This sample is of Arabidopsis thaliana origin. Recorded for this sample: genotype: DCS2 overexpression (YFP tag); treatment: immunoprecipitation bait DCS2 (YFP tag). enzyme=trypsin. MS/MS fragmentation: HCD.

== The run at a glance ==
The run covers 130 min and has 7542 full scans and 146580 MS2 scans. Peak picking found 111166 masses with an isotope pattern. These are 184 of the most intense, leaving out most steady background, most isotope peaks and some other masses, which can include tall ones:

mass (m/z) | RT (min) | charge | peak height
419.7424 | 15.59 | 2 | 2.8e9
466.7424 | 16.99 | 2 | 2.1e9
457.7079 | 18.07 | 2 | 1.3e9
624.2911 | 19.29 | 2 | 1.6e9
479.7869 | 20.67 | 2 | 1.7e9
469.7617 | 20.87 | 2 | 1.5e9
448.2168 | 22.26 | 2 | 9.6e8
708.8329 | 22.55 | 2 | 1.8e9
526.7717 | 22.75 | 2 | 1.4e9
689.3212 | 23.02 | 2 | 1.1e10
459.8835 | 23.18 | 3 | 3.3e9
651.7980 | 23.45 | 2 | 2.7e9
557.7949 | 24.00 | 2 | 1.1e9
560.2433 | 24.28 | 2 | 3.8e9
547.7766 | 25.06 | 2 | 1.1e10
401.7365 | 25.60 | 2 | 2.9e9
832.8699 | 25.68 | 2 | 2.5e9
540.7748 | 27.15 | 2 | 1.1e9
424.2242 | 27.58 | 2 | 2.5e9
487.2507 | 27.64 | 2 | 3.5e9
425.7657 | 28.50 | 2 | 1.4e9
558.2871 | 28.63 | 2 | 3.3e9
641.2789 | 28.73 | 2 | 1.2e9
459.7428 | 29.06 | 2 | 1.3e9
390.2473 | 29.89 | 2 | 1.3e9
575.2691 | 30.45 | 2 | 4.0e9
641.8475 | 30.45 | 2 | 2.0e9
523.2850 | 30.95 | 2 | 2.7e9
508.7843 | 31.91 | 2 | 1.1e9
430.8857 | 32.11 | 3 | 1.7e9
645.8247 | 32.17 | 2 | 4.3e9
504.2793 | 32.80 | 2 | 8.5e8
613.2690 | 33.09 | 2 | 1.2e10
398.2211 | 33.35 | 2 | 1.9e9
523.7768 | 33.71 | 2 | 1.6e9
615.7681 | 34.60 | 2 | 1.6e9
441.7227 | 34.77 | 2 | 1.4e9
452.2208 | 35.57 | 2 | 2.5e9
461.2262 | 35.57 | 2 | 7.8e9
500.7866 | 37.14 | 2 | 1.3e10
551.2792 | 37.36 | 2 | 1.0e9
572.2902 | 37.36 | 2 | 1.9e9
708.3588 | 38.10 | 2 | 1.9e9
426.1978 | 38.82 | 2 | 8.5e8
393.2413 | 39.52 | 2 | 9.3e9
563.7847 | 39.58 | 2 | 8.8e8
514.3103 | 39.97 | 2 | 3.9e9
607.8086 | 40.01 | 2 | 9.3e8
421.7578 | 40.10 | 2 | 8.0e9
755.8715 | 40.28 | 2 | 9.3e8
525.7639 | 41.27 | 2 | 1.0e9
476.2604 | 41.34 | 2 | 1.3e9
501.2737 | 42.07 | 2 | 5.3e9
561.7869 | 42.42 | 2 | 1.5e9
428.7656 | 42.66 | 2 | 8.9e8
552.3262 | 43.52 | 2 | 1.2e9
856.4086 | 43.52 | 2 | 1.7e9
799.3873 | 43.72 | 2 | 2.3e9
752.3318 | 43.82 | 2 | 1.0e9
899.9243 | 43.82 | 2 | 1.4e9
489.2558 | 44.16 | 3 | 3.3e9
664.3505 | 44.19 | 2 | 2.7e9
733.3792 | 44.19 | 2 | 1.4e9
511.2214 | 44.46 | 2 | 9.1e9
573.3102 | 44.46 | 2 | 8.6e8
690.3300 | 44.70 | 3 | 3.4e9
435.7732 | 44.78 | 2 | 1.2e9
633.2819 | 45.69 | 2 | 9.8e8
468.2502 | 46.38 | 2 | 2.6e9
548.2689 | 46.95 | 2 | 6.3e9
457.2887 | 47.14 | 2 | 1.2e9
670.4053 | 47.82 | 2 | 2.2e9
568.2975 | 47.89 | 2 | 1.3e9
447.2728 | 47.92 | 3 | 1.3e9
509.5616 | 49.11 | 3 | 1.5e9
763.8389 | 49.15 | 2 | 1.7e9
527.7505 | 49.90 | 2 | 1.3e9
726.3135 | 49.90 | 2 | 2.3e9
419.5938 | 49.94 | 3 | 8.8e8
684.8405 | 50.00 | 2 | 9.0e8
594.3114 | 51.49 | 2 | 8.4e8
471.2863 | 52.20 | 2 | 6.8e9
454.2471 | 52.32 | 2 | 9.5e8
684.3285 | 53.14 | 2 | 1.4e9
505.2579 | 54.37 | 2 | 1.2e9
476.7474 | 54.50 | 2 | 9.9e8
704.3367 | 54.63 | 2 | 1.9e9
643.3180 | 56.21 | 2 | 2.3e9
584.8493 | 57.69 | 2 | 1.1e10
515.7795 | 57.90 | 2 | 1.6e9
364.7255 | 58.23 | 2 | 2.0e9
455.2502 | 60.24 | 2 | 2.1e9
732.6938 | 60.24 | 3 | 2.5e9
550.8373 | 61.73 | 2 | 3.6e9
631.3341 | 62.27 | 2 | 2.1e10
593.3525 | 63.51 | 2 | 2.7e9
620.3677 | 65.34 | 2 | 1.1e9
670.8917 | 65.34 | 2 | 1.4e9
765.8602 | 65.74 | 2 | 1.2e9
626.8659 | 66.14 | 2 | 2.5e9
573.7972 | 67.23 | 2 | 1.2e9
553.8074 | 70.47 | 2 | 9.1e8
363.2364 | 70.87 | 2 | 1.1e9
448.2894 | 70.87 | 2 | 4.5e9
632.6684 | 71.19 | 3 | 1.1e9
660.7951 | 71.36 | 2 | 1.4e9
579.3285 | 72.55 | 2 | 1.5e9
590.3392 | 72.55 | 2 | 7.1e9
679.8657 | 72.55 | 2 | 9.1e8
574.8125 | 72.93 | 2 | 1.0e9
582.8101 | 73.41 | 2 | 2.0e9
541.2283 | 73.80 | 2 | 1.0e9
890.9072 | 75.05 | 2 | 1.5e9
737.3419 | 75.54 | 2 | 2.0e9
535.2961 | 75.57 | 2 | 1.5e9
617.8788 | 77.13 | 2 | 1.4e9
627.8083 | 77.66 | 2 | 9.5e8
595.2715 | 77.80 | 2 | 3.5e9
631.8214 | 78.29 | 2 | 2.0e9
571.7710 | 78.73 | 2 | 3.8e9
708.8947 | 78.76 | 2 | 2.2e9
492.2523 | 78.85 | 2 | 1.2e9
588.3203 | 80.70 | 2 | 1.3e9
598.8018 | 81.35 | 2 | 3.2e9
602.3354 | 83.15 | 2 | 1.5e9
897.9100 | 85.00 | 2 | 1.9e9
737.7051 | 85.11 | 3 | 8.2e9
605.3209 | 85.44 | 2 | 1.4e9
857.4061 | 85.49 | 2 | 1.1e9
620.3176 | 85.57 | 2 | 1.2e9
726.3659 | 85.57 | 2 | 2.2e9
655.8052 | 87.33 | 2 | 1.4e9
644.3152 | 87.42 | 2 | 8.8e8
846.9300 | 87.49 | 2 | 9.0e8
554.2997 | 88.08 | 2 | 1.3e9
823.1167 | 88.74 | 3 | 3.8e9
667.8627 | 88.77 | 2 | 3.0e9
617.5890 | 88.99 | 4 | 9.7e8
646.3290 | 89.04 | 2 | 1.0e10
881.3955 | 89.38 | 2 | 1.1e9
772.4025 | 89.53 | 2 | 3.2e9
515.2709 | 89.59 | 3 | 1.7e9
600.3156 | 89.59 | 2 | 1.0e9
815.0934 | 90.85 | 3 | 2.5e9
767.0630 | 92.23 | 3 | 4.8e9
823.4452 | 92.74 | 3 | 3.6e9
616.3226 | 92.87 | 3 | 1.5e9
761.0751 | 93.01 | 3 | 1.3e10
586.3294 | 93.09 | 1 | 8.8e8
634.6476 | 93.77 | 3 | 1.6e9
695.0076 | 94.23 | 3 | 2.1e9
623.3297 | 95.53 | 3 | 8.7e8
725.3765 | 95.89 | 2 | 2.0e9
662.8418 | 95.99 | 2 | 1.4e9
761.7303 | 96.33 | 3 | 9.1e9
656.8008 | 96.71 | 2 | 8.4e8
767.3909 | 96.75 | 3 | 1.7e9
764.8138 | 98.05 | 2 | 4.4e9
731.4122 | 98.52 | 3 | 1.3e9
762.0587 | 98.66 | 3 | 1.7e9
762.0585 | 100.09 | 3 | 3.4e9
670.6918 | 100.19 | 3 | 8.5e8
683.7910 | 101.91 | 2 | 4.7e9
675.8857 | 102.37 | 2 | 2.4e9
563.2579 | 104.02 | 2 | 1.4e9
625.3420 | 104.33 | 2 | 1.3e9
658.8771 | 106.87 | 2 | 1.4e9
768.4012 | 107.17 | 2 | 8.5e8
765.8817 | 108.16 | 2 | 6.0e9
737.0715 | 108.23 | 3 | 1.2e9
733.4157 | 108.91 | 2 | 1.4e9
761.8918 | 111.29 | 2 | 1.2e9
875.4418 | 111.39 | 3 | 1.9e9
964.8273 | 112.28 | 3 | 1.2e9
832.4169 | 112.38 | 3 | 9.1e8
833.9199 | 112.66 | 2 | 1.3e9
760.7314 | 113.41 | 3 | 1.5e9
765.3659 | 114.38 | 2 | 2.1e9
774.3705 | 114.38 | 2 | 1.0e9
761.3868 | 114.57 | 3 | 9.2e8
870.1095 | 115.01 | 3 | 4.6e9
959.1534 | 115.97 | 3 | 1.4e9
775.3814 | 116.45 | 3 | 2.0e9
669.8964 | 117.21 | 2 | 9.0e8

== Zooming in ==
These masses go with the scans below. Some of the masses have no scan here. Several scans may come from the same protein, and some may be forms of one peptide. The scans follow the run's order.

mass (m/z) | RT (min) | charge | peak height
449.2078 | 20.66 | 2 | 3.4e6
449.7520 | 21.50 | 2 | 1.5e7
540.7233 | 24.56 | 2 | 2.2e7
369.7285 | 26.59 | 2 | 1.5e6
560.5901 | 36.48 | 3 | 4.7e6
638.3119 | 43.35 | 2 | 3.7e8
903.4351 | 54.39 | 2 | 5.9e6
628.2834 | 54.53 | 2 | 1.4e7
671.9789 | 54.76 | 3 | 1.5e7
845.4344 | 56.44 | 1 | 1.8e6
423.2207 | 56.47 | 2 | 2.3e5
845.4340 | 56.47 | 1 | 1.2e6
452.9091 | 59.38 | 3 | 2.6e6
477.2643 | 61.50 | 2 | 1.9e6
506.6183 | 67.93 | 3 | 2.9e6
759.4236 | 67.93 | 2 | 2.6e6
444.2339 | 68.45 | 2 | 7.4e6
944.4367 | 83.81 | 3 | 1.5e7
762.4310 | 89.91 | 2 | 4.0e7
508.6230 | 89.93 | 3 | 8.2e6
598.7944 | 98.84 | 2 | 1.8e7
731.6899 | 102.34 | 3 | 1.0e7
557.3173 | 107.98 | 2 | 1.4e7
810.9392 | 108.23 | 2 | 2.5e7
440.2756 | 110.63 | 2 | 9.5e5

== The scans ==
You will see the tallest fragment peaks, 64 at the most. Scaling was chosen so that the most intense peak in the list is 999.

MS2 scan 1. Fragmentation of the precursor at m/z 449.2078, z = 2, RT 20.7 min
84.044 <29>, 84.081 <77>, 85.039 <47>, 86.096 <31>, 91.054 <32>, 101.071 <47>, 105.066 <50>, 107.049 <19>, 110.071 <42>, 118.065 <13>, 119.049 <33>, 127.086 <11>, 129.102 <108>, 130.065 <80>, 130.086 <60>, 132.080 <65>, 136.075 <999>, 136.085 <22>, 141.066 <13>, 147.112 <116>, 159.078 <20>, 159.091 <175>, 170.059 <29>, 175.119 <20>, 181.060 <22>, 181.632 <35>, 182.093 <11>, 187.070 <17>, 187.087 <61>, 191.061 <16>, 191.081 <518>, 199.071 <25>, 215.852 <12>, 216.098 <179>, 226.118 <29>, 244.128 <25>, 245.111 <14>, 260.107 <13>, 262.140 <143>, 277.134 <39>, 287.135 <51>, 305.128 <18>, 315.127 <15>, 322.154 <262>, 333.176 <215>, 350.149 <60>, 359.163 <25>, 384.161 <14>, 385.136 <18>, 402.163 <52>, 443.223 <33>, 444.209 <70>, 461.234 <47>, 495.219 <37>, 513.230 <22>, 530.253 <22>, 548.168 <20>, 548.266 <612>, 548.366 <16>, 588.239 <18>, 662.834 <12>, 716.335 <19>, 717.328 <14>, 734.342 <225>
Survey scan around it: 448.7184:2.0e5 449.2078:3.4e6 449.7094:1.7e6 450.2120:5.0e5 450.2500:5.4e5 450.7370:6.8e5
Identified fragments: 147.112 -> y1+, 262.140 -> y2+, 333.176 -> y3+, 461.234 -> y4+, 548.266 -> y5+, 734.342 -> y6+, 350.149 -> b2+, 129.102 -> y1-H2O+, 130.086 -> y1-NH3+, 244.128 -> y2-H2O+, 245.111 -> y2-NH3+, 443.223 -> y4-H2O+, 444.209 -> y4-NH3+, 530.253 -> y5-H2O+, 716.335 -> y6-H2O+, 359.163 -> y6-NH3++, 322.154 -> a2+, 159.078 -> internal AD-CO, 187.070 -> internal AD, 216.098 -> internal SQ, 287.135 -> internal SQA, 315.127 -> internal QAD, 402.163 -> internal SQAD, 84.044 -> imm(Q-NH3), 84.081 -> imm(K-NH3), 101.071 -> imm(Q), 136.075 -> imm(Y), 159.091 -> imm(W)
Sequence: YWSQADK [high]

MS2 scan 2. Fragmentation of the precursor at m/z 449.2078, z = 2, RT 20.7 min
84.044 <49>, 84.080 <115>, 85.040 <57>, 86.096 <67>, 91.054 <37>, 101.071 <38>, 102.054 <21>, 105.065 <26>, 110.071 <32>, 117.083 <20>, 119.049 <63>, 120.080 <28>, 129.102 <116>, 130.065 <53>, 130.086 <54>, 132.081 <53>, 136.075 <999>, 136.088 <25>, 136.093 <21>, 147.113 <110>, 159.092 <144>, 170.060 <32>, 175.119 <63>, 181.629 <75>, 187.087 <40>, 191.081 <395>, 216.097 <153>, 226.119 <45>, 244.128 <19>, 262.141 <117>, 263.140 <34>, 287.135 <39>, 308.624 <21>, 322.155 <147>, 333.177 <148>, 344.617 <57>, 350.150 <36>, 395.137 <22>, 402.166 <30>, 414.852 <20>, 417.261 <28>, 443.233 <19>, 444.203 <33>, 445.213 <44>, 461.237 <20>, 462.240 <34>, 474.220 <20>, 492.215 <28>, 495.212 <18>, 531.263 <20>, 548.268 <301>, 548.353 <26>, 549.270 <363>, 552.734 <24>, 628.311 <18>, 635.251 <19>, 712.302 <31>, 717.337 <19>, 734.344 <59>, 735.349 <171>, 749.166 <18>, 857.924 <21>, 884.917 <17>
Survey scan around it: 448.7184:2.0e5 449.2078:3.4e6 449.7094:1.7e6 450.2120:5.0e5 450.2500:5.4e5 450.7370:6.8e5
Same precursor as scan 1 and at about the same time. The peaks in common include scan 1's b2+, y1+, y2+, y3+, y4+, y5+ and y6+.
Identified fragments: 147.113 -> y1+, 262.141 -> y2+, 333.177 -> y3+, 461.237 -> y4+, 548.268 -> y5+, 734.344 -> y6+, 350.150 -> b2+, 129.102 -> y1-H2O+, 130.086 -> y1-NH3+, 244.128 -> y2-H2O+, 322.155 -> a2+, 216.097 -> internal SQ, 287.135 -> internal SQA, 84.044 -> imm(Q-NH3), 84.080 -> imm(K-NH3), 101.071 -> imm(Q), 136.075 -> imm(Y), 159.092 -> imm(W)
Sequence: YWSQADK [high]

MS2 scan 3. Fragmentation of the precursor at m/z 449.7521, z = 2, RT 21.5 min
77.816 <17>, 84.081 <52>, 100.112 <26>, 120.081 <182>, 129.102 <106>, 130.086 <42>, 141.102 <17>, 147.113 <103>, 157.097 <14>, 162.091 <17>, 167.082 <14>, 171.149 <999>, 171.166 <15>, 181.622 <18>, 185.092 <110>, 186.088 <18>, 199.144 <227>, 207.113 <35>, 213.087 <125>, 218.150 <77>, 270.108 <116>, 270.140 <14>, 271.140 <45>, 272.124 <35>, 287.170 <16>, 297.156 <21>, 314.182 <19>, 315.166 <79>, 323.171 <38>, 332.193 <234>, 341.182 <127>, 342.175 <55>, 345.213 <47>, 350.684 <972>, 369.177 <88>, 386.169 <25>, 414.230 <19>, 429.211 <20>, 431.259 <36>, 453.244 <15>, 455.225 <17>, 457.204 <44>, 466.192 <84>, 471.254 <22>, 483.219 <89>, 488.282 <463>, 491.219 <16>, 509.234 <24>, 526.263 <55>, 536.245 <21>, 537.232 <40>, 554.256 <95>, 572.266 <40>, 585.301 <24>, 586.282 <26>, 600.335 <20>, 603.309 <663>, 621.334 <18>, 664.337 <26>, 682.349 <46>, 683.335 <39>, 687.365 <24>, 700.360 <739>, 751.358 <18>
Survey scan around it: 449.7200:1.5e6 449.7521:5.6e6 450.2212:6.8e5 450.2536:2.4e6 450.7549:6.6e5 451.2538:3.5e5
Identified fragments: 147.113 -> y1+, 218.150 -> y2+, 332.193 -> y3+, 431.259 -> y4+, 488.282 -> y5+, 603.309 -> y6+, 700.360 -> y7+, 350.684 -> y7++, 199.144 -> b2+, 129.102 -> y1-H2O+, 130.086 -> y1-NH3+, 314.182 -> y3-H2O+, 315.166 -> y3-NH3+, 414.230 -> y4-NH3+, 471.254 -> y5-NH3+, 585.301 -> y6-H2O+, 586.282 -> y6-NH3+, 682.349 -> y7-H2O+, 683.335 -> y7-NH3+, 171.149 -> a2+, 157.097 -> internal GV, 185.092 -> internal PD-CO, 186.088 -> internal NA, 213.087 -> internal PD, 270.108 -> internal PDG, 271.140 -> internal GVN, 272.124 -> internal DGV, 342.175 -> internal GVNA, 369.177 -> internal VPDG, 386.169 -> internal DGVN, 483.219 -> internal PDGVN, 554.256 -> internal PDGVNA, 84.081 -> imm(K-NH3)
Sequence: VVPDGVNAK [high]

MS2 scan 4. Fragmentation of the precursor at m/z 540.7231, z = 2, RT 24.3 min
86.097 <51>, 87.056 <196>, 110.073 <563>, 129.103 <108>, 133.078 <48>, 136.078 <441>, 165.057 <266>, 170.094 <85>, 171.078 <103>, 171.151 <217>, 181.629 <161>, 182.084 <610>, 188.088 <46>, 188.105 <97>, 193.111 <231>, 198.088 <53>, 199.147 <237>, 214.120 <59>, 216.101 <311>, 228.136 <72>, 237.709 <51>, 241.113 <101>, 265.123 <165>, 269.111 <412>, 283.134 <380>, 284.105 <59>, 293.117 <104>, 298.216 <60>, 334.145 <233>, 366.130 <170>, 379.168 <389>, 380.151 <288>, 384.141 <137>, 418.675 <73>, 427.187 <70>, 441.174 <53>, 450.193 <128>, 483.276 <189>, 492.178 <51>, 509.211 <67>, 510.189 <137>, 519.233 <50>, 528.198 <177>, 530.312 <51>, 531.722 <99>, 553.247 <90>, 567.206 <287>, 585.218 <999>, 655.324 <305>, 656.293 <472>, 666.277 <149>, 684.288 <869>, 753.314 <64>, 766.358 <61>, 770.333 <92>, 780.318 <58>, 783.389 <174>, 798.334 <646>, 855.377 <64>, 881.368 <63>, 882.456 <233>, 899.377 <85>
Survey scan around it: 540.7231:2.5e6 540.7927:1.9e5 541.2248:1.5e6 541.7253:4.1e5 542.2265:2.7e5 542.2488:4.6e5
Identified fragments: 182.084 -> y1+, 283.134 -> y2+, 269.111 -> b2+, 384.141 -> b3+, 528.198 -> b5+, 585.218 -> b6+, 684.288 -> b7+, 798.334 -> b8+, 899.377 -> b9+, 450.193 -> b9++, 265.123 -> y2-H2O+, 379.168 -> y3-H2O+, 380.151 -> y3-NH3+, 366.130 -> b3-H2O+, 510.189 -> b5-H2O+, 567.206 -> b6-H2O+, 284.105 -> b6-H2O++, 666.277 -> b7-H2O+, 780.318 -> b8-H2O+, 881.368 -> b9-H2O+, 241.113 -> a2+, 656.293 -> a7+, 770.333 -> a8+, 188.105 -> internal NT-CO, 198.088 -> internal NT-H2O, 214.120 -> internal VN, 216.101 -> internal NT, 87.056 -> imm(N), 110.073 -> imm(H), 136.078 -> imm(Y)
Sequence: HMDGSGVNTY [high]

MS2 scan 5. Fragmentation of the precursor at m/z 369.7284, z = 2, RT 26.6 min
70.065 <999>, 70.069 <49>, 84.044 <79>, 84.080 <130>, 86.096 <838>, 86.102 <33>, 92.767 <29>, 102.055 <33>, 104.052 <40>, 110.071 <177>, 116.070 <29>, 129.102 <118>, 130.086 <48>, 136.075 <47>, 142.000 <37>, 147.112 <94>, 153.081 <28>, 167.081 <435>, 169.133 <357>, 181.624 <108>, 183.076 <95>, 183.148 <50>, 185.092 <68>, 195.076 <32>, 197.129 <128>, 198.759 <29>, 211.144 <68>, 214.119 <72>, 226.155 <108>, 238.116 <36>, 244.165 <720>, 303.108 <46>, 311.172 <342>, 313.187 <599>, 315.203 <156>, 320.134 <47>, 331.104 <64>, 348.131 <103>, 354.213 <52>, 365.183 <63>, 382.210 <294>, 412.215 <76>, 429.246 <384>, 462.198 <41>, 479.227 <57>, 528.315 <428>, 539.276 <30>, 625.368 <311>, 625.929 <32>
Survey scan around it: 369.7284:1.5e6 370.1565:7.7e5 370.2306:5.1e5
Identified fragments: 147.112 -> y1+, 244.165 -> y2+, 315.203 -> y3+, 429.246 -> y4+, 528.315 -> y5+, 625.368 -> y6+, 313.187 -> y6++, 211.144 -> b2+, 129.102 -> y1-H2O+, 130.086 -> y1-NH3+, 226.155 -> y2-H2O+, 412.215 -> y4-NH3+, 183.148 -> a2+, 169.133 -> internal PV-CO, 197.129 -> internal PV, 214.119 -> internal VN, 311.172 -> internal PVN, 382.210 -> internal PVNA, 70.065 -> imm(P), 84.080 -> imm(K-NH3), 86.096 -> imm(L/I)
Sequence: LPVNAPK [high]

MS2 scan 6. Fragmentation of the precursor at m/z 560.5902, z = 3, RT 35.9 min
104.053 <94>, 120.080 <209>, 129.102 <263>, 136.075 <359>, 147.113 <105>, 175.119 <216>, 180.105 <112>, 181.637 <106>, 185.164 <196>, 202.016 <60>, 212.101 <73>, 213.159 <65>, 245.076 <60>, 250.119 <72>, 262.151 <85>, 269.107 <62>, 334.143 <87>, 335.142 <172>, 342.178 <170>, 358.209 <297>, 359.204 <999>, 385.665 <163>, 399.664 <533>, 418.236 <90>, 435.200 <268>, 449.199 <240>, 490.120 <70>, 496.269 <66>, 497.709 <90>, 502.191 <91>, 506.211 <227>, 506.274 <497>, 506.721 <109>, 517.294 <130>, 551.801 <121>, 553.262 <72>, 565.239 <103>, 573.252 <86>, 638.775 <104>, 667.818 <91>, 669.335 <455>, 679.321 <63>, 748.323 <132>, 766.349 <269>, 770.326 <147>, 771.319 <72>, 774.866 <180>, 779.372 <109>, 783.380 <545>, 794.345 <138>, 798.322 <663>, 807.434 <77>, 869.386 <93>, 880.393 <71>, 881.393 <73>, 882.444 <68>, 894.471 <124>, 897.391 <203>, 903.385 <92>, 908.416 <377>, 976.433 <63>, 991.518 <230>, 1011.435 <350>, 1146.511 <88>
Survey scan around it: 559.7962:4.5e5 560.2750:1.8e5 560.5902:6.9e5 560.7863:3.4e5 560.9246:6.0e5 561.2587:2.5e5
Identified fragments: 175.119 -> y1+, 262.151 -> y2+, 359.204 -> y3+, 180.105 -> y3++, 506.274 -> y4+, 669.335 -> y5+, 783.380 -> y6+, 882.444 -> y7+, 774.866 -> y12++, 269.107 -> b2+, 335.142 -> b5++, 798.322 -> b6+, 399.664 -> b6++, 897.391 -> b7+, 449.199 -> b7++, 1011.435 -> b8+, 342.178 -> y3-NH3+, 766.349 -> y6-NH3+, 497.709 -> b8-NH3++, 770.326 -> a6+, 245.076 -> internal DE, 104.053 -> imm(M), 120.080 -> imm(F), 136.075 -> imm(Y)
Sequence: MHRDEEVNYFPSR [high]

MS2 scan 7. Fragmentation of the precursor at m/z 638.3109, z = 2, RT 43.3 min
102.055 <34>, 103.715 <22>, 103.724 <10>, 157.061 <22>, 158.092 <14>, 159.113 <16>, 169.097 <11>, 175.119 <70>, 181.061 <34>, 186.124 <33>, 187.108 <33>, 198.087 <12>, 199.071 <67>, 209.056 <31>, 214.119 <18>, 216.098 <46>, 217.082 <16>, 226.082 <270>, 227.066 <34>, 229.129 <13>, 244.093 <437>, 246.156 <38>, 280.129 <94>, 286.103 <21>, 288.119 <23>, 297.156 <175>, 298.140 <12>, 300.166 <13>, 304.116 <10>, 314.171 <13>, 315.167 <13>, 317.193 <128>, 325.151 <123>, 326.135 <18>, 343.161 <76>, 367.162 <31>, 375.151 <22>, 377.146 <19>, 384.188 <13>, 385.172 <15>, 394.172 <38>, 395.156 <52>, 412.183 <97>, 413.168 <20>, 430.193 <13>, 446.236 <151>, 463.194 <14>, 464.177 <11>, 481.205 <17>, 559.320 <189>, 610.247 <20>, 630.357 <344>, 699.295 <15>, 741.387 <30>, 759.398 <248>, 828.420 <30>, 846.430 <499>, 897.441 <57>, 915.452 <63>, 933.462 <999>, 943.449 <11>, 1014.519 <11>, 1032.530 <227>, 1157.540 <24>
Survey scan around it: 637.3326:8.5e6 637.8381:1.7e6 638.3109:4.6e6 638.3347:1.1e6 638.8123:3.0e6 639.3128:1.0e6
Identified fragments: 175.119 -> y1+, 246.156 -> y2+, 317.193 -> y3+, 446.236 -> y4+, 559.320 -> y5+, 630.357 -> y6+, 759.398 -> y7+, 846.430 -> y8+, 933.462 -> y9+, 1032.530 -> y10+, 244.093 -> b2+, 343.161 -> b3+, 430.193 -> b4+, 158.092 -> y1-NH3+, 229.129 -> y2-NH3+, 300.166 -> y3-NH3+, 741.387 -> y7-H2O+, 828.420 -> y8-H2O+, 915.452 -> y9-H2O+, 1014.519 -> y10-H2O+, 226.082 -> b2-H2O+, 227.066 -> b2-NH3+, 325.151 -> b3-H2O+, 326.135 -> b3-NH3+, 412.183 -> b4-H2O+, 413.168 -> b4-NH3+, 699.295 -> b7-H2O+, 102.055 -> a1+, 216.098 -> a2+, 315.167 -> a3+, 159.113 -> internal VS-CO, 169.097 -> internal VS-H2O, 186.124 -> internal NV-CO, 187.108 -> internal VS, 199.071 -> internal SE-H2O, 214.119 -> internal NV, 217.082 -> internal SE, 286.103 -> internal SSE-H2O, 288.119 -> internal SEA, 304.116 -> internal SSE, 314.171 -> internal EAL, 375.151 -> internal SSEA
Sequence: ENVSSEALEAAR [high]

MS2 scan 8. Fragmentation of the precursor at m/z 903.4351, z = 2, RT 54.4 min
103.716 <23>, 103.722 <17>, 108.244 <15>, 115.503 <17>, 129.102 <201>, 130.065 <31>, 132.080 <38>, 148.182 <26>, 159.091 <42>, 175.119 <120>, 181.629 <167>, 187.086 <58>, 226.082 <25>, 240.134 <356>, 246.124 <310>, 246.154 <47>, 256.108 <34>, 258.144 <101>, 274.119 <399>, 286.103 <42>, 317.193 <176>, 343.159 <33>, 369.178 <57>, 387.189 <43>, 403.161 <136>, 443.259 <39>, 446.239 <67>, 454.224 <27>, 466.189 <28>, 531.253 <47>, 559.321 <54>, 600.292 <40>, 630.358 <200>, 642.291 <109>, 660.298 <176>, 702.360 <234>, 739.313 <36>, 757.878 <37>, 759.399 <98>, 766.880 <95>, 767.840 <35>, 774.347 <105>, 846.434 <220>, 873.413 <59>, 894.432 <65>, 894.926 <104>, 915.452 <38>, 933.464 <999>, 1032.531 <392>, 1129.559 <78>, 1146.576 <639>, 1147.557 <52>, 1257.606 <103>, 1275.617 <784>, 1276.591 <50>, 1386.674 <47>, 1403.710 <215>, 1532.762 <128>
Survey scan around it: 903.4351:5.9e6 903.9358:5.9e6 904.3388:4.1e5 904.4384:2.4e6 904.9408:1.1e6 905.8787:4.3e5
Compared with scan 7, this peptide measures about 530.25 Da heavier. Recurring here: scan 7's y3+, y4+, y5+, y6+, y7+, y8+, y9+ and y10+. Moved by the same mass: that scan's b2+ to 774.347 (b6+ here), b3+ to 873.413 (b7+ here).
Identified fragments: 175.119 -> y1+, 246.154 -> y2+, 317.193 -> y3+, 446.239 -> y4+, 559.321 -> y5+, 630.358 -> y6+, 759.399 -> y7+, 846.434 -> y8+, 933.464 -> y9+, 1032.531 -> y10+, 1146.576 -> y11+, 1275.617 -> y12+, 1403.710 -> y13+, 702.360 -> y13++, 1532.762 -> y14+, 766.880 -> y14++, 274.119 -> b2+, 403.161 -> b3+, 531.253 -> b4+, 660.298 -> b5+, 774.347 -> b6+, 873.413 -> b7+, 915.452 -> y9-H2O+, 1129.559 -> y11-NH3+, 1257.606 -> y12-H2O+, 1386.674 -> y13-NH3+, 757.878 -> y14-H2O++, 256.108 -> b2-H2O+, 642.291 -> b5-H2O+, 246.124 -> a2+, 894.432 -> prec-H2O++, 894.926 -> prec-NH3++, 240.134 -> internal EK-H2O, 258.144 -> internal EK, 343.159 -> internal ENV, 369.178 -> internal EKE-H2O, 387.189 -> internal EKE, 159.091 -> imm(W)
Sequence: SWEKENVSSEALEAAR [high]

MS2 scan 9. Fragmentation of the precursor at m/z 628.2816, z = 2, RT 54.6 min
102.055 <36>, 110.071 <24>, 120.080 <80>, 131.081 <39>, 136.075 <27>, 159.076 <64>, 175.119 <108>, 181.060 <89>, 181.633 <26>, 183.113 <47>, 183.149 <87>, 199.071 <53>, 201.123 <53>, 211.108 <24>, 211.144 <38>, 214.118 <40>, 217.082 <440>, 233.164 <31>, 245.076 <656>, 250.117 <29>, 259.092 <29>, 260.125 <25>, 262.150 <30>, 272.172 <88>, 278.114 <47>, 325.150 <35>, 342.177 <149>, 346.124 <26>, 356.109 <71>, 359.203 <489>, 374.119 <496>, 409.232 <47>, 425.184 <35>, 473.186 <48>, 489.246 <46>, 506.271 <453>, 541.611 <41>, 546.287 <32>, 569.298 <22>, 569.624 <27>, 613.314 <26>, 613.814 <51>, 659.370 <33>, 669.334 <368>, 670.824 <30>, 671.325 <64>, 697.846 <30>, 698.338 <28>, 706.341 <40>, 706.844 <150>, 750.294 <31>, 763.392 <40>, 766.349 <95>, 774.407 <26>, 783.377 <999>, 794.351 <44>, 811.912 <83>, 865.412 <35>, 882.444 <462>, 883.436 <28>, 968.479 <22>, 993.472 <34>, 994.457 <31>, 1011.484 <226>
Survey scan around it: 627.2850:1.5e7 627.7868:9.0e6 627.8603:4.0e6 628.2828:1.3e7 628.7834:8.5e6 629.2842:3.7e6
Relative to scan 6, this peptide measures about 424.20 Da lighter. Recurring here: scan 6's y1+, y2+, y3+, y4+, y5+, y6+ and y7+. Shifted by that mass: scan 6's b6+ to 374.119 (b3+ here), b7+ to 473.186 (b4+ here).
Identified fragments: 175.119 -> y1+, 262.150 -> y2+, 359.203 -> y3+, 506.271 -> y4+, 669.334 -> y5+, 783.377 -> y6+, 882.444 -> y7+, 1011.484 -> y8+, 245.076 -> b2+, 374.119 -> b3+, 473.186 -> b4+, 750.294 -> b6+, 342.177 -> y3-NH3+, 489.246 -> y4-NH3+, 766.349 -> y6-NH3+, 865.412 -> y7-NH3+, 993.472 -> y8-H2O+, 994.457 -> y8-NH3+, 356.109 -> b3-H2O+, 217.082 -> a2+, 346.124 -> a3+, 214.118 -> internal VN, 250.117 -> internal NY-CO, 259.092 -> internal EE, 278.114 -> internal NY, 425.184 -> internal NYF, 102.055 -> imm(E), 120.080 -> imm(F), 136.075 -> imm(Y)
Sequence: DEEVNYFPSR [high]

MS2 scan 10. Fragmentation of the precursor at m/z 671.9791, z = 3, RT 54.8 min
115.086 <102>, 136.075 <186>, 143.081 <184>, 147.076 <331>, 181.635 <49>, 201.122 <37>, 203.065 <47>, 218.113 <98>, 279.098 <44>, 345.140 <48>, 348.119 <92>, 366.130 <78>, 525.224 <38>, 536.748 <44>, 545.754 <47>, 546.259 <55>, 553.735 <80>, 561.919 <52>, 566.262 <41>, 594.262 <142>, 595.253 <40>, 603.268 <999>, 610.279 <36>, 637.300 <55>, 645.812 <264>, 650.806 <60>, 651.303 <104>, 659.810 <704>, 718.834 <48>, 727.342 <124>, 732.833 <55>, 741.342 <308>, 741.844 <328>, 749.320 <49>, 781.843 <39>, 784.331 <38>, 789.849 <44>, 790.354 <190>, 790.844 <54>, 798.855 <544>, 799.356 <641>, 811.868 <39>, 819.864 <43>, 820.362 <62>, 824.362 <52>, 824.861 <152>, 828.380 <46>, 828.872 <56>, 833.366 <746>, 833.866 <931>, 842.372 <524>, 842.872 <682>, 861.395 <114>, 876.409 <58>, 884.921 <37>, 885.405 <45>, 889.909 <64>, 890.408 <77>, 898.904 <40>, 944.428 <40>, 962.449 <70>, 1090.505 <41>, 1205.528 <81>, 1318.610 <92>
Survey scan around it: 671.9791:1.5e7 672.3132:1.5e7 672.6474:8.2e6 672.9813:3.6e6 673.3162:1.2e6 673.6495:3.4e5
Identified fragments: 147.076 -> y2+, 218.113 -> y3+, 566.262 -> b6+, 790.354 -> b8+, 861.395 -> b9+, 962.449 -> b10+, 1090.505 -> b11+, 545.754 -> b11++, 1205.528 -> b12+, 603.268 -> b12++, 1318.610 -> b13+, 659.810 -> b13++, 741.342 -> b14++, 798.855 -> b15++, 842.372 -> b16++, 944.428 -> b10-H2O+, 536.748 -> b11-H2O++, 594.262 -> b12-H2O++, 650.806 -> b13-H2O++, 651.303 -> b13-NH3++, 732.833 -> b14-NH3++, 789.849 -> b15-H2O++, 833.366 -> b16-H2O++, 889.909 -> b17-H2O++, 890.408 -> b17-NH3++, 115.086 -> internal AA-CO, 143.081 -> internal AA, 201.122 -> internal SI, 203.065 -> internal DS, 279.098 -> internal YD, 345.140 -> internal TQD, 348.119 -> internal YDS-H2O, 366.130 -> internal YDS, 136.075 -> imm(Y), 546.259 -> b11++ isotope, 741.844 -> b14++ isotope, 799.356 -> b15++ isotope, 833.866 -> b16-H2O++ isotope, 842.872 -> b16++ isotope
Sequence: VGGTNHSHATQDLYDSIAAG [high]

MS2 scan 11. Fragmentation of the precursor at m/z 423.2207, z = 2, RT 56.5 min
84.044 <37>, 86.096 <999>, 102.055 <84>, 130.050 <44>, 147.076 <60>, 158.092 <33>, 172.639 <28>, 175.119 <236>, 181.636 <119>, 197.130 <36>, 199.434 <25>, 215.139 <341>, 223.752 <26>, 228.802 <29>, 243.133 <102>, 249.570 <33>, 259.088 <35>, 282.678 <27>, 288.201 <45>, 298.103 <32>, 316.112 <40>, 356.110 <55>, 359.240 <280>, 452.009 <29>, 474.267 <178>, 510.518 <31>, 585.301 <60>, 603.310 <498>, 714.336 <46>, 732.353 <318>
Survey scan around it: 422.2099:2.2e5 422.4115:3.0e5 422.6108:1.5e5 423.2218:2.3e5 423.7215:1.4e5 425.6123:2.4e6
Identified fragments: 175.119 -> y1+, 288.201 -> y2+, 359.240 -> y3+, 474.267 -> y4+, 603.310 -> y5+, 732.353 -> y6+, 243.133 -> b2+, 158.092 -> y1-NH3+, 585.301 -> y5-H2O+, 714.336 -> y6-H2O+, 215.139 -> a2+, 298.103 -> internal EDA-H2O, 316.112 -> internal EDA, 84.044 -> imm(E-H2O), 86.096 -> imm(L/I), 102.055 -> imm(E)
Sequence: LEEDAIR [high]

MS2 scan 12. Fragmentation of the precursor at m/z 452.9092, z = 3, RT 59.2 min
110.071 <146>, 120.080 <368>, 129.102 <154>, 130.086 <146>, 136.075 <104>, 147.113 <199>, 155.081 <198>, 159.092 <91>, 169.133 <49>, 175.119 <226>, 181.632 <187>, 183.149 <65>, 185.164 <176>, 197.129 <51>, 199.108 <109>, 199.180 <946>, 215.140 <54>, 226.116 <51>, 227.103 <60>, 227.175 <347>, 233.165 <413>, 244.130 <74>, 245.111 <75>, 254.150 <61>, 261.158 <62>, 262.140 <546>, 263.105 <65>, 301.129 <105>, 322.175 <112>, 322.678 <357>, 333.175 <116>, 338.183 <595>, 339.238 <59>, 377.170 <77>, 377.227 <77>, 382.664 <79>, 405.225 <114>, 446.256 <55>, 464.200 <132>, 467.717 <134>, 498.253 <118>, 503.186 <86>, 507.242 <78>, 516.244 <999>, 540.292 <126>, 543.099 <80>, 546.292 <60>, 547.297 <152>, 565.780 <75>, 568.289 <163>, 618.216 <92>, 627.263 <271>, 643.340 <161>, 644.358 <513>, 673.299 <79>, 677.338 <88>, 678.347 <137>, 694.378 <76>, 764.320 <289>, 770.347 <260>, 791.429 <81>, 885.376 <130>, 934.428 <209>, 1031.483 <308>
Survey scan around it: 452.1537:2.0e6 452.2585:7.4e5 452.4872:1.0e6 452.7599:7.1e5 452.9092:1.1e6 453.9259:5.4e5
Identified fragments: 147.113 -> y1+, 262.140 -> y2+, 377.170 -> y3+, 464.200 -> y4+, 627.263 -> y5+, 764.320 -> y6+, 382.664 -> y6++, 934.428 -> y8+, 467.717 -> y8++, 1031.483 -> y9+, 516.244 -> y9++, 565.780 -> y10++, 227.175 -> b2+, 129.102 -> y1-H2O+, 130.086 -> y1-NH3+, 244.130 -> y2-H2O+, 245.111 -> y2-NH3+, 507.242 -> y9-H2O++, 199.180 -> a2+, 155.081 -> internal PG, 169.133 -> internal VP-CO, 197.129 -> internal VP, 254.150 -> internal VPG, 301.129 -> internal HY, 405.225 -> internal PGIH, 503.186 -> internal HYSD, 568.289 -> internal PGIHY, 110.071 -> imm(H), 136.075 -> imm(Y)
Sequence: IIVPGIHYSDDK [high]

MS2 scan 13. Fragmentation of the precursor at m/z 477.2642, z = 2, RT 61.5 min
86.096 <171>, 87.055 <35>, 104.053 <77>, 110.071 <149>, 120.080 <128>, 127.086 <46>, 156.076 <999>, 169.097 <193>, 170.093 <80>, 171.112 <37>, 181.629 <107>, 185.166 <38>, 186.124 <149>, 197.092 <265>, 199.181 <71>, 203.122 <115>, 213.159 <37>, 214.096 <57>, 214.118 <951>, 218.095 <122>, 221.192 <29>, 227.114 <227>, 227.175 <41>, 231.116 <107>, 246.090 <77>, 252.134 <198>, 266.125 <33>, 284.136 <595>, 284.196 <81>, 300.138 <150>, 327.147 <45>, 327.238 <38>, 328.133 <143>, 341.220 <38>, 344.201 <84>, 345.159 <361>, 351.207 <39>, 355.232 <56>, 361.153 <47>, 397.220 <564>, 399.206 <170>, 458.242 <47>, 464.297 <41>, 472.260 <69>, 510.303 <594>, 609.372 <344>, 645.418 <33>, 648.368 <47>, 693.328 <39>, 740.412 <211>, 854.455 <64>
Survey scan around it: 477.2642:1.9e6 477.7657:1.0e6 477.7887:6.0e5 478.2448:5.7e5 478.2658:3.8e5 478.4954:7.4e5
Identified fragments: 156.076 -> y1+, 227.114 -> y2+, 284.136 -> y3+, 397.220 -> y4+, 510.303 -> y5+, 609.372 -> y6+, 740.412 -> y7+, 854.455 -> y8+, 214.118 -> b2+, 345.159 -> b3+, 266.125 -> y3-H2O+, 197.092 -> b2-NH3+, 327.147 -> b3-H2O+, 328.133 -> b3-NH3+, 186.124 -> a2+, 171.112 -> internal IG, 185.166 -> internal VI-CO, 199.181 -> internal II-CO, 203.122 -> internal MV-CO, 213.159 -> internal VI, 218.095 -> internal NM-CO, 227.175 -> internal II, 231.116 -> internal MV, 246.090 -> internal NM, 284.196 -> internal IIG, 344.201 -> internal MVI, 355.232 -> internal IIGA, 458.242 -> internal NMVI, 86.096 -> imm(L/I), 87.055 -> imm(N), 104.053 -> imm(M), 110.071 -> imm(H)
Sequence: VNMVIIGAH [high]

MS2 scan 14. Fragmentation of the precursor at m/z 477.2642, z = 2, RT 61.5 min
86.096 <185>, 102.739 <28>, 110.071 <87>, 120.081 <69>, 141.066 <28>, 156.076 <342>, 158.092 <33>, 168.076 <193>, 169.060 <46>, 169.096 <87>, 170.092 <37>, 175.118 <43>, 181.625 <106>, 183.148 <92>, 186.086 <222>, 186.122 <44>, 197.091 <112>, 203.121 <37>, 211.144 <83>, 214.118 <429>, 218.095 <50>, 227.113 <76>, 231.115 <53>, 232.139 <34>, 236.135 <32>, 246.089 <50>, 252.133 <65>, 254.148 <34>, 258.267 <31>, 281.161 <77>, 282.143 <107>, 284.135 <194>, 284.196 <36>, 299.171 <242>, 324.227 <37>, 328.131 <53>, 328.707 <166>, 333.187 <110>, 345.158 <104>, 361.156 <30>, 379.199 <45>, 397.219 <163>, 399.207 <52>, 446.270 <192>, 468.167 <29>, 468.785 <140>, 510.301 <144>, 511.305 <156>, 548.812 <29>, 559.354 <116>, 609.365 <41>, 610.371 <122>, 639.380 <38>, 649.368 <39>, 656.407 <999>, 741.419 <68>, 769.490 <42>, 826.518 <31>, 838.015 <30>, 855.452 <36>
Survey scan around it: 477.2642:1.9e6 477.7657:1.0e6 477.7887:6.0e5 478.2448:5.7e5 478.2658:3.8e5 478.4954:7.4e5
The same precursor as scan 13 and at about the same time. The peaks in common include that scan's b2+, b3+, y1+, y2+, y3+, y4+, y5+ and y6+.
Identified fragments: 156.076 -> y1+, 227.113 -> y2+, 284.135 -> y3+, 397.219 -> y4+, 510.301 -> y5+, 609.365 -> y6+, 214.118 -> b2+, 345.158 -> b3+, 197.091 -> b2-NH3+, 328.131 -> b3-NH3+, 186.122 -> a2+, 284.196 -> internal IIG, 86.096 -> imm(L/I), 110.071 -> imm(H)
Sequence: VNMVIIGAH [high]

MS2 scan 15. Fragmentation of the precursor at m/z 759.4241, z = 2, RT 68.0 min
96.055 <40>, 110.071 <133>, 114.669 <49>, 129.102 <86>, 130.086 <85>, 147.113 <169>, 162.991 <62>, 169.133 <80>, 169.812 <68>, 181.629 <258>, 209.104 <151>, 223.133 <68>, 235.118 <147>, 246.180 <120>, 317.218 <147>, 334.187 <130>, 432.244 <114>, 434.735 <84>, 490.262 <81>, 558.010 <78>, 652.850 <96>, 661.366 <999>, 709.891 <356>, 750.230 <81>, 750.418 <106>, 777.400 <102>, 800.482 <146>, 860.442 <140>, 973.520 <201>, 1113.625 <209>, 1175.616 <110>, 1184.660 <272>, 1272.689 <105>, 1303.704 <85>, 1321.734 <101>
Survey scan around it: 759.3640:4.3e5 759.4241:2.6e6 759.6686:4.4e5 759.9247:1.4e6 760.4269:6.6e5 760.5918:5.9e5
Identified fragments: 147.113 -> y1+, 246.180 -> y2+, 317.218 -> y3+, 432.244 -> y4+, 800.482 -> y8+, 1113.625 -> y11+, 1184.660 -> y12+, 1321.734 -> y13+, 661.366 -> y13++, 709.891 -> y14++, 334.187 -> b3+, 860.442 -> b9+, 973.520 -> b10+, 129.102 -> y1-H2O+, 130.086 -> y1-NH3+, 1303.704 -> y13-H2O+, 652.850 -> y13-NH3++, 169.133 -> a2+, 750.418 -> prec-H2O++, 209.104 -> internal HA, 235.118 -> internal PH, 110.071 -> imm(H)
Sequence: VPHANQAAALIDAVK [high]

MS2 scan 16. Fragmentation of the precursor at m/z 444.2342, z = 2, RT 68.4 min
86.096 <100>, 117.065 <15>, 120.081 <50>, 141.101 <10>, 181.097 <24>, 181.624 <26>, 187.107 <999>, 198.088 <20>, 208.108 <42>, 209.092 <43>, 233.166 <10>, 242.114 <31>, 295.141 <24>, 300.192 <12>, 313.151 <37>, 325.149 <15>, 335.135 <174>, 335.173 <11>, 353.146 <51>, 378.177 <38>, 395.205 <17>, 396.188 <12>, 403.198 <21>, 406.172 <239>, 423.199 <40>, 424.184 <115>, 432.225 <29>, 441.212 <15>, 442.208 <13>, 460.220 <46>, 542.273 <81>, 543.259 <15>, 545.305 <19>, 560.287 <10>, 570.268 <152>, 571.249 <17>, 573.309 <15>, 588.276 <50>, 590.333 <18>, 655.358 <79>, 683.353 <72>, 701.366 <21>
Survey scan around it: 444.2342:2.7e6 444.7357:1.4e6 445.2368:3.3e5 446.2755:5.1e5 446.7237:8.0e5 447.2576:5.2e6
Identified fragments: 187.107 -> y2+, 300.192 -> y3+, 441.212 -> b5+, 588.276 -> b6+, 701.366 -> b7+, 208.108 -> b2-H2O+, 209.092 -> b2-NH3+, 353.146 -> b4-NH3+, 423.199 -> b5-H2O+, 424.184 -> b5-NH3+, 570.268 -> b6-H2O+, 571.249 -> b6-NH3+, 683.353 -> b7-H2O+, 560.287 -> a6+, 242.114 -> internal PGS, 313.151 -> internal PGSA, 460.220 -> internal PGSAF, 86.096 -> imm(L/I), 120.081 -> imm(F)
Sequence: QPGSAFLPA [medium]

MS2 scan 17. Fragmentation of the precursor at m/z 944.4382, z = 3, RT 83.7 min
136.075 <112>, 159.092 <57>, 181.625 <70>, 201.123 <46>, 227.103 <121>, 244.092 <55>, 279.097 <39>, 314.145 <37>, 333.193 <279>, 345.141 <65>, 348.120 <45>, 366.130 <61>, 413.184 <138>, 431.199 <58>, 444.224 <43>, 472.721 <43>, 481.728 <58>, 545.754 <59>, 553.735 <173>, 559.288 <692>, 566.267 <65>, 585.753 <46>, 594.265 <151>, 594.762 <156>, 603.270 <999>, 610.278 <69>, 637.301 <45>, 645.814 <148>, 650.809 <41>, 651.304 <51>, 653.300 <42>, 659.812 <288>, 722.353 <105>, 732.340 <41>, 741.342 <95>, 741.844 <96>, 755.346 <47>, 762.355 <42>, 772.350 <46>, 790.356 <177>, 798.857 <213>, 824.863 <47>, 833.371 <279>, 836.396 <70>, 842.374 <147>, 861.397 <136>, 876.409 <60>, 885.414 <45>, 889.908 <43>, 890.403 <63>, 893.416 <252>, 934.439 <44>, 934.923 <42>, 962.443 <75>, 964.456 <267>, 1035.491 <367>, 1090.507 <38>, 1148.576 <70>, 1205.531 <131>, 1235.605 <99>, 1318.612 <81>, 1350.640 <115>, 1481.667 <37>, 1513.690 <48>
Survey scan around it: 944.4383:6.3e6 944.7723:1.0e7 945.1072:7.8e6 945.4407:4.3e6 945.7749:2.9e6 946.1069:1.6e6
Relative to scan 10, the neutral mass is about 817.38 Da heavier. The peaks in common include that scan's b11++, b12+, b12++, b13+, b13++, b14++, b15++ and b16++. Moved by the same mass: that scan's y2+ to 964.456 (y8+ here), y3+ to 1035.491 (y9+ here).
Identified fragments: 333.193 -> y2+, 559.288 -> y4+, 722.353 -> y5+, 836.396 -> y6+, 893.416 -> y7+, 964.456 -> y8+, 1035.491 -> y9+, 1148.576 -> y10+, 1235.605 -> y11+, 1350.640 -> y12+, 1513.690 -> y13+, 566.267 -> b6+, 653.300 -> b7+, 790.356 -> b8+, 861.397 -> b9+, 431.199 -> b9++, 962.443 -> b10+, 481.728 -> b10++, 1090.507 -> b11+, 545.754 -> b11++, 1205.531 -> b12+, 603.270 -> b12++, 1318.612 -> b13+, 659.812 -> b13++, 1481.667 -> b14+, 741.342 -> b14++, 798.857 -> b15++, 842.374 -> b16++, 934.439 -> b18++, 444.224 -> y3-H2O+, 772.350 -> b8-H2O+, 472.721 -> b10-H2O++, 594.265 -> b12-H2O++, 594.762 -> b12-NH3++, 650.809 -> b13-H2O++, 651.304 -> b13-NH3++, 732.340 -> b14-H2O++, 833.371 -> b16-H2O++, 889.908 -> b17-H2O++, 890.403 -> b17-NH3++, 201.123 -> internal SI, 227.103 -> internal PE, 244.092 -> internal QD, 279.097 -> internal YD, 314.145 -> internal AAGN, 345.141 -> internal TQD, 348.120 -> internal YDS-H2O, 366.130 -> internal YDS, 413.184 -> internal PEW, 136.075 -> imm(Y), 159.092 -> imm(W), 741.844 -> b14++ isotope
Sequence: VGGTNHSHATQDLYDSIAAGNYPEWK [high]

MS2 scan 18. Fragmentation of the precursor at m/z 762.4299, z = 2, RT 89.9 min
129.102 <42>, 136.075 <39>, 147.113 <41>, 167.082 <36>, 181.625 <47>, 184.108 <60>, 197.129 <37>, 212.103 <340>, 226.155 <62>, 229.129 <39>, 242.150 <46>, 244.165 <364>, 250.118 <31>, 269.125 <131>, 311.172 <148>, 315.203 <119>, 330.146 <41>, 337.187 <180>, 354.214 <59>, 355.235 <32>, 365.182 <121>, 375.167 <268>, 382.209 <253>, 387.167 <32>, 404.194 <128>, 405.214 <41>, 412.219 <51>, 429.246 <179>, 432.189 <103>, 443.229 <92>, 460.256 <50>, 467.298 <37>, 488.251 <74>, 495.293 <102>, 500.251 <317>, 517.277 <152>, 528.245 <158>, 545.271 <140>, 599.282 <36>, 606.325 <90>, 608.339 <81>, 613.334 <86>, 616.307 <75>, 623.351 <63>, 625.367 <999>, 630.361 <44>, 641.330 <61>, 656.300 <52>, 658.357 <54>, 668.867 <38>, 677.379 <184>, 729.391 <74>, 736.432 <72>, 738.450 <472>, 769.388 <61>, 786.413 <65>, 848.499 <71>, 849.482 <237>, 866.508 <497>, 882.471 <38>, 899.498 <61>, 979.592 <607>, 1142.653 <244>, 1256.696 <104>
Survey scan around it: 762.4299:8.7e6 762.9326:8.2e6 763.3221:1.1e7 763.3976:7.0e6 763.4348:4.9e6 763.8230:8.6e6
Relative to scan 5, the neutral mass is about 785.40 Da heavier. The peaks in common include that scan's y1+, y2+, y3+, y4+ and y6+.
Identified fragments: 147.113 -> y1+, 244.165 -> y2+, 315.203 -> y3+, 429.246 -> y4+, 625.367 -> y6+, 738.450 -> y7+, 866.508 -> y8+, 979.592 -> y9+, 1142.653 -> y10+, 1256.696 -> y11+, 677.379 -> y12++, 382.209 -> b4+, 545.271 -> b5+, 658.357 -> b6+, 786.413 -> b7+, 899.498 -> b8+, 129.102 -> y1-H2O+, 226.155 -> y2-H2O+, 412.219 -> y4-NH3+, 608.339 -> y6-NH3+, 849.482 -> y8-NH3+, 668.867 -> y12-NH3++, 365.182 -> b4-NH3+, 528.245 -> b5-NH3+, 641.330 -> b6-NH3+, 769.388 -> b7-NH3+, 882.471 -> b8-NH3+, 354.214 -> a4+, 517.277 -> a5+, 630.361 -> a6+, 184.108 -> internal PN-CO, 197.129 -> internal PV, 212.103 -> internal PN, 242.150 -> internal LQ, 269.125 -> internal GPN, 311.172 -> internal PVN, 355.235 -> internal LQL, 375.167 -> internal PNY, 405.214 -> internal YLQ, 432.189 -> internal GPNY, 488.251 -> internal PNYL, 616.307 -> internal PNYLQ, 729.391 -> internal PNYLQL, 136.075 -> imm(Y)
Sequence: LGPNYLQLPVNAPK [high]

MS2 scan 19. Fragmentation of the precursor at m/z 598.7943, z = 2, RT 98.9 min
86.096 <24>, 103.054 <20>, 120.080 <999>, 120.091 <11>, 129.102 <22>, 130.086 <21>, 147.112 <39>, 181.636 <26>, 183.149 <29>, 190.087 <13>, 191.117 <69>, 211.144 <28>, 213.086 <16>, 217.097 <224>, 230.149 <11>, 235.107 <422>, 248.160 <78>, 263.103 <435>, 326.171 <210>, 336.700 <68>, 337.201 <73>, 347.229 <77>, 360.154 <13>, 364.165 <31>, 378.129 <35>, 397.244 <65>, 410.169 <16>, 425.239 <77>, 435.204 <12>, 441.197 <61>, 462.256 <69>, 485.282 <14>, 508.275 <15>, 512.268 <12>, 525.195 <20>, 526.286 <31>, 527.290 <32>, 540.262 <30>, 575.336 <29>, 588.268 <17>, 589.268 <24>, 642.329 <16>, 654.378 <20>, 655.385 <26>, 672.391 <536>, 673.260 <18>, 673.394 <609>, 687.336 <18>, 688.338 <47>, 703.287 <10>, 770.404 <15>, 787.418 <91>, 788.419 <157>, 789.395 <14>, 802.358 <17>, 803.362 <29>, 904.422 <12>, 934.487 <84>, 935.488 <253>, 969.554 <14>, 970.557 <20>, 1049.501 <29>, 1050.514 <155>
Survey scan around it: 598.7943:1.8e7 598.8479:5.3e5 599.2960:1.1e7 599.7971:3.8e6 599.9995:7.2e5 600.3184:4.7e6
Identified fragments: 147.112 -> y1+, 248.160 -> y2+, 347.229 -> y3+, 462.256 -> y4+, 575.336 -> y5+, 672.391 -> y6+, 336.700 -> y6++, 787.418 -> y7+, 934.487 -> y8+, 263.103 -> b2+, 410.169 -> b3+, 525.195 -> b4+, 129.102 -> y1-H2O+, 130.086 -> y1-NH3+, 230.149 -> y2-H2O+, 654.378 -> y6-H2O+, 235.107 -> a2+, 183.149 -> internal PL-CO, 211.144 -> internal PL, 213.086 -> internal DP, 326.171 -> internal DPL, 360.154 -> internal FDP, 378.129 -> internal DFD, 425.239 -> internal PLDV, 441.197 -> internal DPLD, 526.286 -> internal PLDVT, 86.096 -> imm(L/I), 120.080 -> imm(F)
Sequence: FDFDPLDVTK [high]

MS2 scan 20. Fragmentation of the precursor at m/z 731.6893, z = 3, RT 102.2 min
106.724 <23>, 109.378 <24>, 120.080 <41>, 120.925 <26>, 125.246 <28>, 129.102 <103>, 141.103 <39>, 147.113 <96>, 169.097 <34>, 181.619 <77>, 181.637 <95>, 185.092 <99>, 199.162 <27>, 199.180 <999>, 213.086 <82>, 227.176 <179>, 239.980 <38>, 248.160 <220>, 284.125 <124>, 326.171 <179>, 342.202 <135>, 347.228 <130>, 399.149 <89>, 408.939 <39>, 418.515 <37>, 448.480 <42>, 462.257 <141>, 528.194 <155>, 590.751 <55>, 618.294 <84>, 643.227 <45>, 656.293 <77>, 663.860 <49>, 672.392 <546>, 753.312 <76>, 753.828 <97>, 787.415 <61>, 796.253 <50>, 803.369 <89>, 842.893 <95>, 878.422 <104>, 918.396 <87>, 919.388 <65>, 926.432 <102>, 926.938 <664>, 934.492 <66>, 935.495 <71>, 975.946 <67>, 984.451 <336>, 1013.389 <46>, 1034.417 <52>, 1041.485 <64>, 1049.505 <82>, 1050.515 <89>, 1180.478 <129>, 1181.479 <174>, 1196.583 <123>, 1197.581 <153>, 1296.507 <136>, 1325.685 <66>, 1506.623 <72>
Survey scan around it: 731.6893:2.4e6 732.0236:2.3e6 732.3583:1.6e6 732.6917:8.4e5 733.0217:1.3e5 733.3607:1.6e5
Relative to scan 19, this peptide measures about 996.47 Da heavier. Shared peaks include that scan's y1+, y2+, y3+, y4+, y6+, y7+ and y8+.
Identified fragments: 147.113 -> y1+, 248.160 -> y2+, 347.228 -> y3+, 462.257 -> y4+, 672.392 -> y6+, 787.415 -> y7+, 934.492 -> y8+, 1049.505 -> y9+, 1196.583 -> y10+, 926.432 -> y16++, 227.176 -> b2+, 342.202 -> b3+, 129.102 -> y1-H2O+, 199.180 -> a2+, 284.125 -> internal DPA, 326.171 -> internal IDP, 399.149 -> internal DPAD, 528.194 -> internal PADED, 656.293 -> internal PADEDK, 120.080 -> imm(F), 935.495 -> y8+ isotope, 1050.515 -> y9+ isotope, 1197.581 -> y10+ isotope
Sequence: IIDPADEDKFDFDPLDVTK [high]

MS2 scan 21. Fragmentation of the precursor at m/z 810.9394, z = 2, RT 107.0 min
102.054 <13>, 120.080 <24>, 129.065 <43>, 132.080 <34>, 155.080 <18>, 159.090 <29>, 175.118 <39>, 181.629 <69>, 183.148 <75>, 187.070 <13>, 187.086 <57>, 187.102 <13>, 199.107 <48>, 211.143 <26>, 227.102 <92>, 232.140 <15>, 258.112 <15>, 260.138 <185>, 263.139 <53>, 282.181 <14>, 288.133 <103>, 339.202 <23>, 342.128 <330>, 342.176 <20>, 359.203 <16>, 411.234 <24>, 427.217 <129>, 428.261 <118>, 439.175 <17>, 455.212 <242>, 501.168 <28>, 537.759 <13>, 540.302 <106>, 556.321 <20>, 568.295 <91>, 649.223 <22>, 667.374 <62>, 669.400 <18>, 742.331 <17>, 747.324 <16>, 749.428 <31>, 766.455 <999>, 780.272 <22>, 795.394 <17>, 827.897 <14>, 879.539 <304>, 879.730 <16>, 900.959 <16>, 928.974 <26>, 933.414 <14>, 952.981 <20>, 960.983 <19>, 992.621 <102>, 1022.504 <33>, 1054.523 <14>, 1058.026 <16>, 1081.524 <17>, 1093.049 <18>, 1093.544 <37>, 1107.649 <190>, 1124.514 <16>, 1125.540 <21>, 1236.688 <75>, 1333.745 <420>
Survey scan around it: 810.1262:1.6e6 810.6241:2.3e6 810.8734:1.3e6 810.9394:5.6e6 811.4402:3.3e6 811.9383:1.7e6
Identified fragments: 175.118 -> y1+, 232.140 -> y2+, 428.261 -> y4+, 556.321 -> y5+, 669.400 -> y6+, 766.455 -> y7+, 879.539 -> y8+, 992.621 -> y9+, 1107.649 -> y10+, 1236.688 -> y11+, 1333.745 -> y12+, 667.374 -> y12++, 288.133 -> b2+, 411.234 -> y4-NH3+, 749.428 -> y7-NH3+, 260.138 -> a2+, 183.148 -> internal LP-CO, 199.107 -> internal PE-CO, 211.143 -> internal LP, 227.102 -> internal PE, 339.202 -> internal PLQ, 342.128 -> internal PED, 455.212 -> internal PEDI, 568.295 -> internal PEDIL, 102.054 -> imm(E), 159.090 -> imm(W)
Sequence: TWPEDILPLQPVGR [high]

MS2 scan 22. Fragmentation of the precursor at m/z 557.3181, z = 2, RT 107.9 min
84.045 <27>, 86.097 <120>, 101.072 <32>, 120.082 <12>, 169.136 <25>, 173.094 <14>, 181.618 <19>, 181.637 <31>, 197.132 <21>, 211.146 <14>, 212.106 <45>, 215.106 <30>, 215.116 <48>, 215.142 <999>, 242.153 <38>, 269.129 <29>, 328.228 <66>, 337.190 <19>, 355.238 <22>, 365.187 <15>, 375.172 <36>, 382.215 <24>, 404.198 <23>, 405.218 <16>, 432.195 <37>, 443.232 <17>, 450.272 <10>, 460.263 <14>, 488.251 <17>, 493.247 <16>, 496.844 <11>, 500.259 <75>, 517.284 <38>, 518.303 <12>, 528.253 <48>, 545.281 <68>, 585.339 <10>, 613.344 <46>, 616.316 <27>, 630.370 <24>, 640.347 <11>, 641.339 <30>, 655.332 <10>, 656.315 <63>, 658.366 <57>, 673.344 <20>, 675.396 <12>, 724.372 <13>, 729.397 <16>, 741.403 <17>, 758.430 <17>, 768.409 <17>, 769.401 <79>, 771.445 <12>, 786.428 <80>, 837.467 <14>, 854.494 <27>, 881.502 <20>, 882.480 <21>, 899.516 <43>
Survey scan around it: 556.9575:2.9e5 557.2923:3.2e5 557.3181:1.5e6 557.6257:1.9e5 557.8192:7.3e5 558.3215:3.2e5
Compared with scan 18, this peptide measures about 410.22 Da lighter. Recurring here: scan 18's b4+, b5+, b6+, b7+ and b8+. Moved by the same mass: that scan's y6+ to 215.142 (y2+ here), y7+ to 328.228 (y3+ here).
Identified fragments: 215.142 -> y2+, 328.228 -> y3+, 382.215 -> b4+, 545.281 -> b5+, 658.366 -> b6+, 786.428 -> b7+, 899.516 -> b8+, 197.132 -> y2-H2O+, 365.187 -> b4-NH3+, 528.253 -> b5-NH3+, 641.339 -> b6-NH3+, 768.409 -> b7-H2O+, 769.401 -> b7-NH3+, 881.502 -> b8-H2O+, 882.480 -> b8-NH3+, 517.284 -> a5+, 630.370 -> a6+, 758.430 -> a7+, 211.146 -> internal LP, 212.106 -> internal PN, 242.153 -> internal LQ, 269.129 -> internal GPN, 355.238 -> internal LQL, 375.172 -> internal PNY, 405.218 -> internal YLQ, 432.195 -> internal GPNY, 518.303 -> internal YLQL, 616.316 -> internal PNYLQ, 84.045 -> imm(Q-NH3), 86.097 -> imm(L/I), 101.072 -> imm(Q)
Sequence: LGPNYLQLPV [high]

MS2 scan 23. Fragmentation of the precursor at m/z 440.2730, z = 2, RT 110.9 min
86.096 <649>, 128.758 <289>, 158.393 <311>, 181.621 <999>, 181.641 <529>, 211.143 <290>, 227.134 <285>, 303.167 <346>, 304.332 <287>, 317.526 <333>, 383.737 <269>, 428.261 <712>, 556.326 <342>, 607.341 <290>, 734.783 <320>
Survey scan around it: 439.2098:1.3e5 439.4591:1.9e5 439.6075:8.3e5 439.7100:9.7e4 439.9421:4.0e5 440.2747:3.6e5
Identified fragments: 428.261 -> y4+, 556.326 -> y5+, 383.737 -> y7++, 211.143 -> b2+, 86.096 -> imm(L/I)
Sequence: LPLQPVGR [high]

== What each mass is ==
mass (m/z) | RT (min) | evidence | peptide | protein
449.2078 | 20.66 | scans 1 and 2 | YWSQADK | CAT2 (or a close relative)
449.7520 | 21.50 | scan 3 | VVPDGVNAK | RPL10A
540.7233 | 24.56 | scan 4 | HMDGSGVNTY | CAT2
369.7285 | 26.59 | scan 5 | LPVNAPK | CAT2 (or a close relative)
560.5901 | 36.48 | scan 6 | MHRDEEVNYFPSR | CAT2 (or a close relative)
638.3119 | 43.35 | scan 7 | ENVSSEALEAAR | RPL10A (or a close relative)
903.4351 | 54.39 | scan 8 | SWEKENVSSEALEAAR | RPL10A (or a close relative)
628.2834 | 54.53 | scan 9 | DEEVNYFPSR | CAT2 (or a close relative)
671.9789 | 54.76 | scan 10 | VGGTNHSHATQDLYDSIAAG | CAT2
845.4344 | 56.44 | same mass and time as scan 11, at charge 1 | LEEDAIR | CAT2
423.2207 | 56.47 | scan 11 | LEEDAIR | CAT2
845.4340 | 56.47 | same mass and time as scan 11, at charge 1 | LEEDAIR | CAT2
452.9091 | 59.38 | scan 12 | IIVPGIHYSDDK | CAT2
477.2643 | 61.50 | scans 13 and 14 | VNMVIIGAH | hypothetical protein (A0A7G2EKQ1)
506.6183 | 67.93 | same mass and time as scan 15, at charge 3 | VPHANQAAALIDAVK | hypothetical protein (A0A7G2EKQ1)
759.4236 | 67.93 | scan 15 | VPHANQAAALIDAVK | hypothetical protein (A0A7G2EKQ1)
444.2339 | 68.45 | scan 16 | QPGSAFLPA (uncertain) | RPL10A, if the peptide is right
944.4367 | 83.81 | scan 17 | VGGTNHSHATQDLYDSIAAGNYPEWK | CAT2
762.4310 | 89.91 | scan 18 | LGPNYLQLPVNAPK | CAT2 (or a close relative)
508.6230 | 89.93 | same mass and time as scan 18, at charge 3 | LGPNYLQLPVNAPK | CAT2 (or a close relative)
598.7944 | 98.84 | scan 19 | FDFDPLDVTK | CAT2 (or a close relative)
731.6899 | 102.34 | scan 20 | IIDPADEDKFDFDPLDVTK | CAT2
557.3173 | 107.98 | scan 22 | LGPNYLQLPV | CAT2 (or a close relative)
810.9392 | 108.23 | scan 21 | TWPEDILPLQPVGR | CAT2
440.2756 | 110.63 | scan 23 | LPLQPVGR | CAT2 (or a close relative)

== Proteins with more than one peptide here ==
- Scans 1, 2, 4, 5, 6, 9, 10, 11, 12, 17, 18, 19, 20, 21, 22 and 23: 15 peptides of Catalase-2 (CAT2, P25819). These scans cover residues 201-210, 236-268, 273-305, 328-339, 356-369, 384-396 and 470-476 of its 492 residues. 8 of the peptides could also come from a close relative.
- Scans 3, 7 and 8: 3 peptides of Large ribosomal subunit protein uL16z (RPL10A, Q93VT9). These scans cover residues 54-69 and 190-198 of its 220 residues. 2 of the peptides could also come from a close relative. Scan 16 may belong here too.
- Scans 13, 14 and 15: 2 peptides of hypothetical protein (AT9943_LOCUS10370, A0A7G2EKQ1). These scans cover residues 43-57 and 279-287 of its 1276 residues.